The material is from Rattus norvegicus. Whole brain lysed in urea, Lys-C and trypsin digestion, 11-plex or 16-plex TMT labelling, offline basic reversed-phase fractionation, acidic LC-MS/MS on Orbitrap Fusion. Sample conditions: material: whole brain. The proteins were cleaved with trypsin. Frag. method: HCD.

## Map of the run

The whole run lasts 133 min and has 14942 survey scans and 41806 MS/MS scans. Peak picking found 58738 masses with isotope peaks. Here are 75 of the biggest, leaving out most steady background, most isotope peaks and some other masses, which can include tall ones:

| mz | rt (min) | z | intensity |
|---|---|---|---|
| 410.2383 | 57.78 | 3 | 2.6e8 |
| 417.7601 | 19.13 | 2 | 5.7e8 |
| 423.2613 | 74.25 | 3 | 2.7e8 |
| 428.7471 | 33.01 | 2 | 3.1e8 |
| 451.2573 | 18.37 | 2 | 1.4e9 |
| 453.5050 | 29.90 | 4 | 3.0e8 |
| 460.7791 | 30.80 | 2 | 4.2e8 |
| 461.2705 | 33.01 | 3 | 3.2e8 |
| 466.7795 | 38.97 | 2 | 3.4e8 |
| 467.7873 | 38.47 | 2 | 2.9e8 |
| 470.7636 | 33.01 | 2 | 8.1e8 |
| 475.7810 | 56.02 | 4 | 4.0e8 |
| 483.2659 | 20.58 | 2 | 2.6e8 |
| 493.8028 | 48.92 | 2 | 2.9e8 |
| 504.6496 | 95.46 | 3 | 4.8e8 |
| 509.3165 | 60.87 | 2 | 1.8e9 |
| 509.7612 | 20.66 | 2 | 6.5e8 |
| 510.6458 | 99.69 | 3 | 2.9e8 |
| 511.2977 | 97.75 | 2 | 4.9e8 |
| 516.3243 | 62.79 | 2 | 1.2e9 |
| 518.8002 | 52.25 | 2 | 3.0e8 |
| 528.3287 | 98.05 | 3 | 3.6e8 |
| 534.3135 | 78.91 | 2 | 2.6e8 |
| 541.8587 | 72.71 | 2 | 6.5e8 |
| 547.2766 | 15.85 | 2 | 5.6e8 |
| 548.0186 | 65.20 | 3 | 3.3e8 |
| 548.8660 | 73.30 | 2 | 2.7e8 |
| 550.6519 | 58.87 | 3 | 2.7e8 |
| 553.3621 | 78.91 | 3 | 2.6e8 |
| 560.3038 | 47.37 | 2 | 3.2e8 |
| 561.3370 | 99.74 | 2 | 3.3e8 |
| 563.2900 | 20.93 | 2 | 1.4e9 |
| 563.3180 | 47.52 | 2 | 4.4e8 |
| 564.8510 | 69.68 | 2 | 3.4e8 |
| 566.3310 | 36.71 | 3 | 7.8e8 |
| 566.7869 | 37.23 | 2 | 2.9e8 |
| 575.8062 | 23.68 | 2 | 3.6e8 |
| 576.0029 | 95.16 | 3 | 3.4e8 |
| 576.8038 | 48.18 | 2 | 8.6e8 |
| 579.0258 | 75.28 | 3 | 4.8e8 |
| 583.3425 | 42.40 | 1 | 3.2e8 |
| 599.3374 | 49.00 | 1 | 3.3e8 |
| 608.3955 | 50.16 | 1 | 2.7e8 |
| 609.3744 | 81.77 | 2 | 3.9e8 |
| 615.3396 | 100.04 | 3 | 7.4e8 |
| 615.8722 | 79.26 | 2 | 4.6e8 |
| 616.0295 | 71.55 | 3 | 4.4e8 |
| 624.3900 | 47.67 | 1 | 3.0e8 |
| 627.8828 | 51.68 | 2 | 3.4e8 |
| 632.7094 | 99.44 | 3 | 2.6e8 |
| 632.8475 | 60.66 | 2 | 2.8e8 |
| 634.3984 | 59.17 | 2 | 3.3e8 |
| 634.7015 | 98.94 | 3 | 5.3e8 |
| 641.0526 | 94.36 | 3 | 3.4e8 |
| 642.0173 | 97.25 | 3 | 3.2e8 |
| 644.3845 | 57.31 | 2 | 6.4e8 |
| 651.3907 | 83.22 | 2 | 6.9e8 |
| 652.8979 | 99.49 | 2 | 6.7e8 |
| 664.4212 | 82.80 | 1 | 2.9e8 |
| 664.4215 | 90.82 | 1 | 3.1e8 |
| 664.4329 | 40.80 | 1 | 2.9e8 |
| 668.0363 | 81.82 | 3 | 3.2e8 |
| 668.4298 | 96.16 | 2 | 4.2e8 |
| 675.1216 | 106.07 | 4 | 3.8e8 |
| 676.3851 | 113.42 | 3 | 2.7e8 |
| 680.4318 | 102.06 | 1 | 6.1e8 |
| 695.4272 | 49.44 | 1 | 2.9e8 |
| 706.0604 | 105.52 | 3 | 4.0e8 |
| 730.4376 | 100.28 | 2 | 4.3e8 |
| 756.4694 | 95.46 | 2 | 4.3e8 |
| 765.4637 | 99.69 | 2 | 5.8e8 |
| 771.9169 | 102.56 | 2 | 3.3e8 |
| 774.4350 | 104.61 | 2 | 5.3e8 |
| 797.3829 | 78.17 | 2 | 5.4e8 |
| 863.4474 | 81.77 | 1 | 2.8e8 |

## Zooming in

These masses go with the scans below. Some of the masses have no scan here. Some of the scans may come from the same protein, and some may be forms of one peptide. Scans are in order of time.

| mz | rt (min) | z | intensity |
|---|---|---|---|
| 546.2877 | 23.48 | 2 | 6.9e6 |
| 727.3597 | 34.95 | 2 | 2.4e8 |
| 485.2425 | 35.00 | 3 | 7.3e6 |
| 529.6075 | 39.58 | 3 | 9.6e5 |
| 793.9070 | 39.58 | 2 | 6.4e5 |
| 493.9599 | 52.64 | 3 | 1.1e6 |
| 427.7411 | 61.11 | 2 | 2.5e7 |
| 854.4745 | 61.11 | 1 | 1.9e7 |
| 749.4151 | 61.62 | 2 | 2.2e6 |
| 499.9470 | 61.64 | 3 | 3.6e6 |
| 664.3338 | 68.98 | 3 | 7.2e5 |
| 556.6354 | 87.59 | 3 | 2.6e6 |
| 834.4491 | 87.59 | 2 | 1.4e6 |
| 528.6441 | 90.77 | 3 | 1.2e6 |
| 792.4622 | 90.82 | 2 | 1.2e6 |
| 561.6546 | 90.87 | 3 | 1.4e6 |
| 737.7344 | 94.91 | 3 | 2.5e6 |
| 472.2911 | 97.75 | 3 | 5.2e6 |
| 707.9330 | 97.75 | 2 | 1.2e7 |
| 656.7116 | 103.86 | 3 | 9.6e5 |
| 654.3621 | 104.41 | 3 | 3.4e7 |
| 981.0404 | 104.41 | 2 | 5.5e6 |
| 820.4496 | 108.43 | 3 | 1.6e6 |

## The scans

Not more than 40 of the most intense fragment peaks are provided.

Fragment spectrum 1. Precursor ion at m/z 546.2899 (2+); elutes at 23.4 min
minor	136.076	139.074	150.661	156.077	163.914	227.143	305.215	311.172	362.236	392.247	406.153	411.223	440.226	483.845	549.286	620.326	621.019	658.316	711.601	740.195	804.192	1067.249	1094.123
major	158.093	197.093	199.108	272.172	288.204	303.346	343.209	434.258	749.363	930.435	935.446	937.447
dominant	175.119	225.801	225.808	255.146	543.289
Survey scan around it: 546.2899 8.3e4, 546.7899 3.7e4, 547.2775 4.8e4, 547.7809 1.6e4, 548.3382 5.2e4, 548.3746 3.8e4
Interpreted peaks: [(175.119, "y1"), (272.172, "y2"), (343.209, "y3"), (543.289, "y5"), (658.316, "y6"), (434.258, "b1"), (549.286, "b2"), (620.326, "b3"), (749.363, "b4"), (158.093, "y1-NH3"), (255.146, "y2-NH3"), (305.215, "cleaved tag")]
Suggested sequence: (tmtpro)-EDAEAPR (90%)
From: CXADR-like membrane protein (Clmp, Q8K1G0)

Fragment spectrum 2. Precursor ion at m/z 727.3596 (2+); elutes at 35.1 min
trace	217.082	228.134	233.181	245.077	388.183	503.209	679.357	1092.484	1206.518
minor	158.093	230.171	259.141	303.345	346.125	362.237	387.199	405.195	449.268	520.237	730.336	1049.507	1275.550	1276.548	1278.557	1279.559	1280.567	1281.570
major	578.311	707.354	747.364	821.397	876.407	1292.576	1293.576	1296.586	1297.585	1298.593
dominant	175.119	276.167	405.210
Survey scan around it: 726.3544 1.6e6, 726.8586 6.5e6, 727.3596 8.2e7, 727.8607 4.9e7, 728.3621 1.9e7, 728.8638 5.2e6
Interpreted peaks: [(175.119, "y1"), (276.167, "y2"), (405.210, "y3"), (520.237, "y4"), (747.364, "y6"), (876.407, "y7"), (1092.484, "y9"), (362.237, "b1"), (449.268, "b2"), (578.311, "b3"), (707.354, "b4"), (821.397, "b5"), (1049.507, "b7"), (158.093, "y1-NH3"), (259.141, "y2-NH3"), (387.199, "y3-H2O"), (388.183, "y3-NH3"), (503.209, "y4-NH3"), (730.336, "y6-NH3"), (679.357, "a4"), (217.082, "internal SE"), (228.134, "internal NL"), (245.077, "internal DE"), (346.125, "internal SEE")]
Suggested sequence: (tmtpro)-GSEENLDETR (99%)
From: Alpha-adducin (Add1, Q63028)

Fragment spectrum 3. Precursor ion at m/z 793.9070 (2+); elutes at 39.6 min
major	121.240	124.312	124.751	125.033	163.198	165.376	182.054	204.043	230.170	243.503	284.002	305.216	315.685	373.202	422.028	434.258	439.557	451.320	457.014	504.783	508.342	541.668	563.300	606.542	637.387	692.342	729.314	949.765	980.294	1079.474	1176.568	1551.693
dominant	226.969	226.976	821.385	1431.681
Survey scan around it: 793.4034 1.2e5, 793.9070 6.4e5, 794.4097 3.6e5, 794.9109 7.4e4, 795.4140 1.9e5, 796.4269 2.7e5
Interpreted peaks: [(451.320, "y1"), (508.342, "y2"), (637.387, "y3"), (434.258, "b1"), (563.300, "b2"), (692.342, "b3"), (821.385, "b4"), (1079.474, "b6"), (305.216, "cleaved tag")]
Suggested sequence: (tmtpro)-EEEEEEGK(tmtpro) (99%)
From: Secretogranin-1 (Chgb, O35314) (or a close relative)

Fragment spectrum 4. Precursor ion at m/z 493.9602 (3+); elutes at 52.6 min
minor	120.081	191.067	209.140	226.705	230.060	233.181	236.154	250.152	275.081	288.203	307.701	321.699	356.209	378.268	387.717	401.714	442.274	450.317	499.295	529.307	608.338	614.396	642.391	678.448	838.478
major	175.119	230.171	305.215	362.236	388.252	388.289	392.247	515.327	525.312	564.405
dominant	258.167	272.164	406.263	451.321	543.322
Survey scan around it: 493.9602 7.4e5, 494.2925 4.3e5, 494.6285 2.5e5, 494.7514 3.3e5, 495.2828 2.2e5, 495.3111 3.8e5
Interpreted peaks: [(451.321, "y1"), (564.405, "y2"), (678.448, "y3"), (838.478, "y4"), (406.263, "b1"), (543.322, "b2"), (272.164, "b2 2+"), (642.391, "b3"), (321.699, "b3 2+"), (401.714, "b4 2+"), (525.312, "b2-H2O"), (378.268, "a1"), (515.327, "a2"), (614.396, "a3"), (275.081, "internal C(cam)N"), (305.215, "cleaved tag")]
Suggested sequence: (tmtpro)-THVC(cam)NLK(tmtpro) (99%)
From: Muskelin (Mkln1, Q99PV3)

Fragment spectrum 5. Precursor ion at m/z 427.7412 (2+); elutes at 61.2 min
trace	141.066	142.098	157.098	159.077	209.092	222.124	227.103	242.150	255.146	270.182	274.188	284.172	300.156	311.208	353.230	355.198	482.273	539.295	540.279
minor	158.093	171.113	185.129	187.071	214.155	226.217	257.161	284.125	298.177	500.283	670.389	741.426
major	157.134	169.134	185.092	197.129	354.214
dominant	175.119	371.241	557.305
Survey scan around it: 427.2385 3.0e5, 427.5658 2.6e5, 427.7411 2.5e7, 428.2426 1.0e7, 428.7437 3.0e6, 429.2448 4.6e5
Interpreted peaks: [(175.119, "y1"), (274.188, "y2"), (371.241, "y3"), (500.283, "y4"), (557.305, "y5"), (670.389, "y6"), (741.426, "y7"), (185.092, "b2"), (298.177, "b3"), (355.198, "b4"), (158.093, "y1-NH3"), (257.161, "y2-NH3"), (353.230, "y3-H2O"), (354.214, "y3-NH3"), (482.273, "y4-H2O"), (539.295, "y5-H2O"), (540.279, "y5-NH3"), (157.098, "a2"), (270.182, "a3"), (157.134, "internal AL-CO"), (159.077, "internal GE-CO"), (169.134, "internal PV-CO"), (171.113, "internal LG"), (185.129, "internal AL"), (187.071, "internal GE"), (197.129, "internal PV"), (209.092, "internal EP-H2O"), (227.103, "internal EP"), (242.150, "internal ALG"), (284.125, "internal GEP"), (300.156, "internal LGE")]
Suggested sequence: (ac)-AALGEPVR (99%)
From: Protein lin-7 homolog C (Lin7c, Q792I0)

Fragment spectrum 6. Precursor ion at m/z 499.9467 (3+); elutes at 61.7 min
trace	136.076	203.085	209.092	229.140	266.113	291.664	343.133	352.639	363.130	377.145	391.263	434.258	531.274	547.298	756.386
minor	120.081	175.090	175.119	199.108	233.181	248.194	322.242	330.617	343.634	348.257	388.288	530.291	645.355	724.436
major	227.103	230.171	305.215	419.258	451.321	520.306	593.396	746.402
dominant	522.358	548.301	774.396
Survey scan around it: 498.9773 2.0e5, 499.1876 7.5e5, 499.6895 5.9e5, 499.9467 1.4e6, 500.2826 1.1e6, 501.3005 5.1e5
Interpreted peaks: [(451.321, "y1"), (522.358, "y2"), (593.396, "y3"), (724.436, "y4"), (419.258, "b1"), (548.301, "b2"), (645.355, "b3"), (774.396, "b4"), (530.291, "b2-H2O"), (531.274, "b2-NH3"), (756.386, "b4-H2O"), (391.263, "a1"), (520.306, "a2"), (746.402, "a4"), (175.090, "internal MA-CO"), (199.108, "internal EP-CO"), (203.085, "internal MA"), (209.092, "internal EP-H2O"), (227.103, "internal EP"), (305.215, "cleaved tag")]
Suggested sequence: (tmtpro)-NEPEMAAK(tmtpro) (99%)
From: Alpha-2-macroglobulin receptor-associated protein (Lrpap1, Q99068)

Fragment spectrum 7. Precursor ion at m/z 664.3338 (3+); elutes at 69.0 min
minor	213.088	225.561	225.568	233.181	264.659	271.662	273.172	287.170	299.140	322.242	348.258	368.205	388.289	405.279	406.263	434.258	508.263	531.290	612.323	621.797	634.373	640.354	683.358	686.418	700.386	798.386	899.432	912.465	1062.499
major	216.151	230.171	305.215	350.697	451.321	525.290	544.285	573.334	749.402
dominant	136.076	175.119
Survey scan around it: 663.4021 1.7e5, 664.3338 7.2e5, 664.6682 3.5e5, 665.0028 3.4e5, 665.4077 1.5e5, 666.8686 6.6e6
Interpreted peaks: [(175.119, "y1"), (271.662, "y4 2+"), (700.386, "y6"), (350.697, "y6 2+"), (621.797, "y10 2+"), (406.263, "b1"), (634.373, "b3"), (749.402, "b4"), (912.465, "b5"), (525.290, "y4-NH3"), (612.323, "y5-NH3"), (683.358, "y6-NH3"), (798.386, "y7-NH3"), (899.432, "y8-NH3"), (1062.499, "y9-NH3"), (368.205, "internal PNR"), (136.076, "Imm-Y"), (305.215, "cleaved tag")]
Suggested sequence: (tmtpro)-TLDDYYTDASPNRR (99%)
From: Phospholipase ABHD3 (Abhd3, D4A3D4)

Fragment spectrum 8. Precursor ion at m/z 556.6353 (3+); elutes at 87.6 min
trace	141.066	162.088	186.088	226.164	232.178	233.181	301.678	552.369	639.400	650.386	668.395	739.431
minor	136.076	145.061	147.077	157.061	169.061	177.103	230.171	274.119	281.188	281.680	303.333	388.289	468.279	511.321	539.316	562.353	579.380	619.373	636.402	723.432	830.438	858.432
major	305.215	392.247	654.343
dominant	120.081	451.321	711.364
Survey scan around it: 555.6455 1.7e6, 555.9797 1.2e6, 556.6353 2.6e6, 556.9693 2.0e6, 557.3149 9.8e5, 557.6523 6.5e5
Interpreted peaks: [(451.321, "y1"), (226.164, "y1 2+"), (579.380, "y2"), (636.402, "y3"), (723.432, "y4"), (392.247, "b1"), (539.316, "b2"), (654.343, "b3"), (711.364, "b4"), (858.432, "b5"), (562.353, "y2-NH3"), (281.680, "y2-NH3 2+"), (619.373, "y3-NH3"), (511.321, "a2"), (830.438, "a5"), (145.061, "internal SG"), (186.088, "internal GQ"), (120.081, "Imm-F"), (305.215, "cleaved tag")]
Suggested sequence: (tmtpro)-SFDGFSSGQK(tmtpro) (99%)
From: Heme-binding protein 2 (Hebp2, A6JPA3)

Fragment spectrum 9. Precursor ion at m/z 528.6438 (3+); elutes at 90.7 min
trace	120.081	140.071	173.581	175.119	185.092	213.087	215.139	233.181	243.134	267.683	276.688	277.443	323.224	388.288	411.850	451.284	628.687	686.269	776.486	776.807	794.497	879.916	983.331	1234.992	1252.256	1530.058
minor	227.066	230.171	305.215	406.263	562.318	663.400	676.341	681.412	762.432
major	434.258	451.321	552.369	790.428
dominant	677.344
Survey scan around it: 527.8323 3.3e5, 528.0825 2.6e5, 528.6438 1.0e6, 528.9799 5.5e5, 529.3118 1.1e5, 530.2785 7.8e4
Interpreted peaks: [(451.321, "y1"), (552.369, "y2"), (276.688, "y2 2+"), (681.412, "y3"), (794.497, "y4"), (434.258, "b1"), (562.318, "b2"), (677.344, "b3"), (790.428, "b4"), (267.683, "y2-H2O 2+"), (663.400, "y3-H2O"), (776.486, "y4-H2O"), (406.263, "a1"), (762.432, "a4"), (215.139, "internal LE-CO"), (243.134, "internal LE"), (305.215, "cleaved tag")]
Suggested sequence: (tmtpro)-EQDLLETK(tmtpro) (99%)
From: Leucine zipper putative tumor suppressor 1 (Lzts1, Q8CFC9)

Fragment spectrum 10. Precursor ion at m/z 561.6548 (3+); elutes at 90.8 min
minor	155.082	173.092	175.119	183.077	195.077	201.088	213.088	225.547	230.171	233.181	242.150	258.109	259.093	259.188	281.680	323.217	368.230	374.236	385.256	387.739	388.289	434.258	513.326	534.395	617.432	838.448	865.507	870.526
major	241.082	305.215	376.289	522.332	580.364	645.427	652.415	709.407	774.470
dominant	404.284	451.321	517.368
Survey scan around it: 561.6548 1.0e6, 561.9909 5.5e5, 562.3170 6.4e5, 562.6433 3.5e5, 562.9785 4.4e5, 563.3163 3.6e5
Interpreted peaks: [(451.321, "y1"), (580.364, "y2"), (709.407, "y3"), (838.448, "y4"), (404.284, "b1"), (517.368, "b2"), (645.427, "b3"), (774.470, "b4"), (281.680, "y2-H2O 2+"), (376.289, "a1"), (617.432, "a3"), (173.092, "internal EA-CO"), (183.077, "internal EA-H2O"), (201.088, "internal EA"), (241.082, "internal EE-H2O"), (242.150, "internal LQ"), (258.109, "internal QE"), (259.093, "internal EE"), (305.215, "cleaved tag")]
Suggested sequence: (tmtpro)-VLQEAEEEK(tmtpro) (99%)
From: Olfactomedin-like protein 1 (Olfml1, Q66H86)

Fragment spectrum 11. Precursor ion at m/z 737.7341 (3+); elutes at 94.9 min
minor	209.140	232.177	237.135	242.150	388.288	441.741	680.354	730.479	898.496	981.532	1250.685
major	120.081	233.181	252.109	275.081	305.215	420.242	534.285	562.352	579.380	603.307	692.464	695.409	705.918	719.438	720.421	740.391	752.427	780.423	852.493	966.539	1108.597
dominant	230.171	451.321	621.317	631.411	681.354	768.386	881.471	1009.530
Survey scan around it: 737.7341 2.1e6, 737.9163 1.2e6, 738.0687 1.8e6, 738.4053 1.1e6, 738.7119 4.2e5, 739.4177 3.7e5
Interpreted peaks: [(451.321, "y1"), (579.380, "y2"), (692.464, "y3"), (852.493, "y4"), (966.539, "y5"), (420.242, "b1"), (534.285, "b2"), (621.317, "b3"), (768.386, "b4"), (881.471, "b5"), (1009.530, "b6"), (1108.597, "b7"), (680.354, "b9 2+"), (562.352, "y2-NH3"), (603.307, "b3-H2O"), (740.391, "a4"), (981.532, "a6"), (209.140, "internal VH-CO"), (237.135, "internal VH"), (242.150, "internal LQ"), (252.109, "internal HN"), (275.081, "internal NC(cam)"), (120.081, "Imm-F"), (305.215, "cleaved tag")]
Suggested sequence: (tmtpro)-DNSFLQVHNC(cam)IQK(tmtpro) (99%)
From: Voltage-dependent calcium channel gamma-2 subunit (Cacng2, Q71RJ2)

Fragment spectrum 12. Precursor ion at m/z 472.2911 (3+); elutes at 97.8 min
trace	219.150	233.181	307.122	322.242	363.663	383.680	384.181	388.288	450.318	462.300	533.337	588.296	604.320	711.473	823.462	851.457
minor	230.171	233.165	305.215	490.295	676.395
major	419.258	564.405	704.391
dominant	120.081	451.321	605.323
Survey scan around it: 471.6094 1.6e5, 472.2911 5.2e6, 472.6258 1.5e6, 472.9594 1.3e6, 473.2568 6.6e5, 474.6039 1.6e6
Interpreted peaks: [(451.321, "y1"), (564.405, "y2"), (711.473, "y3"), (419.258, "b1"), (490.295, "b2"), (605.323, "b3"), (704.391, "b4"), (851.457, "b5"), (588.296, "b3-NH3"), (462.300, "a2"), (676.395, "a4"), (823.462, "a5"), (120.081, "Imm-F"), (305.215, "cleaved tag")]
Suggested sequence: (tmtpro)-NADVFLK(tmtpro) (98%)
From: Triple functional domain protein (Trio, F1M0Z1)

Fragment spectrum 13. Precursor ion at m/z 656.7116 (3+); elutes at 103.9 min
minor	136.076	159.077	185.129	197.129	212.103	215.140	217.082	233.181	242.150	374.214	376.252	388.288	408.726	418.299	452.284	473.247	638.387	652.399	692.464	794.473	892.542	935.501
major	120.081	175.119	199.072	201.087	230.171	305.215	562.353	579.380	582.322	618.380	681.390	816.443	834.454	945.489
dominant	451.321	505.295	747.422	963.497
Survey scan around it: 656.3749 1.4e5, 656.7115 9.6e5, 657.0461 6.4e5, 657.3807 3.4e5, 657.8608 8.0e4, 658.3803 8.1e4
Interpreted peaks: [(451.321, "y1"), (579.380, "y2"), (692.464, "y3"), (892.542, "y5"), (376.252, "b1"), (505.295, "b2"), (618.380, "b3"), (747.422, "b4"), (834.454, "b5"), (963.497, "b6"), (562.353, "y2-NH3"), (816.443, "b5-H2O"), (945.489, "b6-H2O"), (935.501, "a6"), (185.129, "internal IA"), (199.072, "internal ES-H2O"), (201.087, "internal AE"), (217.082, "internal ES"), (242.150, "internal LQ"), (305.215, "cleaved tag")]
Suggested sequence: (tmtpro)-AELESEIAELQK(tmtpro) (99%)
From: Protein FosB (Fosb, D3ZLB7)

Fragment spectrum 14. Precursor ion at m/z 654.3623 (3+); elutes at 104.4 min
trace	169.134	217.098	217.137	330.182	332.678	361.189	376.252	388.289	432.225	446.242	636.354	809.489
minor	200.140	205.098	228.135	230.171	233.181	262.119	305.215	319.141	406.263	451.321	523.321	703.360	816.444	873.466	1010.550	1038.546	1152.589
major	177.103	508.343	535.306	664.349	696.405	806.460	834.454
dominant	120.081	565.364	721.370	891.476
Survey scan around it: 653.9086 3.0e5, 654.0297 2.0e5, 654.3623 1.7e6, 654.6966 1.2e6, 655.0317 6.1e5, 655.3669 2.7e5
Interpreted peaks: [(451.321, "y1"), (508.343, "y2"), (565.364, "y3"), (696.405, "y4"), (809.489, "y5"), (406.263, "b1"), (535.306, "b2"), (664.349, "b3"), (721.370, "b4"), (834.454, "b5"), (891.476, "b6"), (1038.546, "b7"), (1152.589, "b8"), (703.360, "b4-H2O"), (816.444, "b5-H2O"), (873.466, "b6-H2O"), (636.354, "a3"), (806.460, "a5"), (1010.550, "a7"), (177.103, "internal GF-CO"), (200.140, "internal NI-CO"), (205.098, "internal GF"), (228.135, "internal NI"), (262.119, "internal FN"), (319.141, "internal GFN"), (432.225, "internal LGFN"), (120.081, "Imm-F"), (305.215, "cleaved tag")]
Suggested sequence: (tmtpro)-TEEGLGFNIMGGK(tmtpro) (99%)
From: Protein lin-7 homolog C (Lin7c, Q792I0)

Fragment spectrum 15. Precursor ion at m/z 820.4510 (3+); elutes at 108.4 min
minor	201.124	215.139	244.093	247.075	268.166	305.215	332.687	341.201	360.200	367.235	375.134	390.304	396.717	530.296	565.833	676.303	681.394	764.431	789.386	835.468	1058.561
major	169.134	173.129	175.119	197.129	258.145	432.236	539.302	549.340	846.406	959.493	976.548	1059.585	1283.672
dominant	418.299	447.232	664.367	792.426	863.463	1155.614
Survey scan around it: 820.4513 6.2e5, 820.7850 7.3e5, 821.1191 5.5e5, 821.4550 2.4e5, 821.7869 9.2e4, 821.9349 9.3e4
Interpreted peaks: [(175.119, "y1"), (360.200, "y4"), (447.232, "y5"), (676.303, "y7"), (789.386, "y8"), (846.406, "y9"), (959.493, "y10"), (1058.561, "y11"), (1155.614, "y12"), (1283.672, "y14"), (418.299, "b1"), (549.340, "b2"), (664.367, "b3"), (792.426, "b4"), (863.463, "b5"), (976.548, "b6"), (1059.585, "b7-H2O"), (390.304, "a1"), (764.431, "a4"), (835.468, "a5"), (169.134, "internal PV-CO"), (173.129, "internal TV-CO"), (197.129, "internal PV"), (201.124, "internal TV"), (215.139, "internal IT"), (244.093, "internal DQ"), (247.075, "internal MD"), (258.145, "internal TVG"), (268.166, "internal APV"), (367.235, "internal PVIG"), (375.134, "internal MDQ"), (305.215, "cleaved tag")]
Suggested sequence: (tmtpro)-IMDQAITVGAPVIGLNDSGGAR (99%)
From: Propionyl-CoA carboxylase beta chain, mitochondrial (Pccb, P07633)

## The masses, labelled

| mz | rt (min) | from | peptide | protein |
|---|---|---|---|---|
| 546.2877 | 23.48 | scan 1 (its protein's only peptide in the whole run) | (tmtpro)-EDAEAPR | Clmp (rests on one peptide) |
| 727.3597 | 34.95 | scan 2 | (tmtpro)-GSEENLDETR | Add1 |
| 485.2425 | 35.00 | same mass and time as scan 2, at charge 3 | (tmtpro)-GSEENLDETR | Add1 |
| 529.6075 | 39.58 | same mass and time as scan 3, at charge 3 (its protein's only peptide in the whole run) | (tmtpro)-EEEEEEGK(tmtpro) | Chgb (or a close relative) (rests on one peptide) |
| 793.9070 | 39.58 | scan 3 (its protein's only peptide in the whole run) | (tmtpro)-EEEEEEGK(tmtpro) | Chgb (or a close relative) (rests on one peptide) |
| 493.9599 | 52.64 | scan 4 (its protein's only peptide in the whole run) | (tmtpro)-THVC(cam)NLK(tmtpro) | Mkln1 (rests on one peptide) |
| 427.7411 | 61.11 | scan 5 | (ac)-AALGEPVR | Lin7c |
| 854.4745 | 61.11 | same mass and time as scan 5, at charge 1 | (ac)-AALGEPVR | Lin7c |
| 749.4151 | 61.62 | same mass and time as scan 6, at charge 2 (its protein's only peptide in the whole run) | (tmtpro)-NEPEMAAK(tmtpro) | Lrpap1 (rests on one peptide) |
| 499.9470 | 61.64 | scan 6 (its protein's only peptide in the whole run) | (tmtpro)-NEPEMAAK(tmtpro) | Lrpap1 (rests on one peptide) |
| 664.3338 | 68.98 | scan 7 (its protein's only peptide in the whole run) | (tmtpro)-TLDDYYTDASPNRR | Abhd3 (rests on one peptide) |
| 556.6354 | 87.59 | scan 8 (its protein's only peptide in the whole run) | (tmtpro)-SFDGFSSGQK(tmtpro) | Hebp2 (rests on one peptide) |
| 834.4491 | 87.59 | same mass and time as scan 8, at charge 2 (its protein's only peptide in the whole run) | (tmtpro)-SFDGFSSGQK(tmtpro) | Hebp2 (rests on one peptide) |
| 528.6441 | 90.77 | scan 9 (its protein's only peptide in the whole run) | (tmtpro)-EQDLLETK(tmtpro) | Lzts1 (rests on one peptide) |
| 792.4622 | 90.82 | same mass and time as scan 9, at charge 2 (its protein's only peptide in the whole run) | (tmtpro)-EQDLLETK(tmtpro) | Lzts1 (rests on one peptide) |
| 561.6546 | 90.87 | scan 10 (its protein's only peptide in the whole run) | (tmtpro)-VLQEAEEEK(tmtpro) | Olfml1 (rests on one peptide) |
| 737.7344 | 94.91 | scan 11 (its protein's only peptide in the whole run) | (tmtpro)-DNSFLQVHNC(cam)IQK(tmtpro) | Cacng2 (rests on one peptide) |
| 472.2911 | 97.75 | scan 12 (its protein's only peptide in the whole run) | (tmtpro)-NADVFLK(tmtpro) | Trio (rests on one peptide) |
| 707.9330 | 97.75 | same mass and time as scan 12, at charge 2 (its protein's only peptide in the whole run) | (tmtpro)-NADVFLK(tmtpro) | Trio (rests on one peptide) |
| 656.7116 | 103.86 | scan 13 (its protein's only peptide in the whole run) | (tmtpro)-AELESEIAELQK(tmtpro) | Fosb (rests on one peptide) |
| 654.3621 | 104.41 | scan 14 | (tmtpro)-TEEGLGFNIMGGK(tmtpro) | Lin7c |
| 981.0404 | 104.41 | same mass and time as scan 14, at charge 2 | (tmtpro)-TEEGLGFNIMGGK(tmtpro) | Lin7c |
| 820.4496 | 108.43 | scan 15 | (tmtpro)-IMDQAITVGAPVIGLNDSGGAR | Pccb |

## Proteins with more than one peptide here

- Scans 5 and 14: 2 peptides of Protein lin-7 homolog C (Lin7c, Q792I0). These scans cover residues 2-9 and 99-111 of its 197 residues.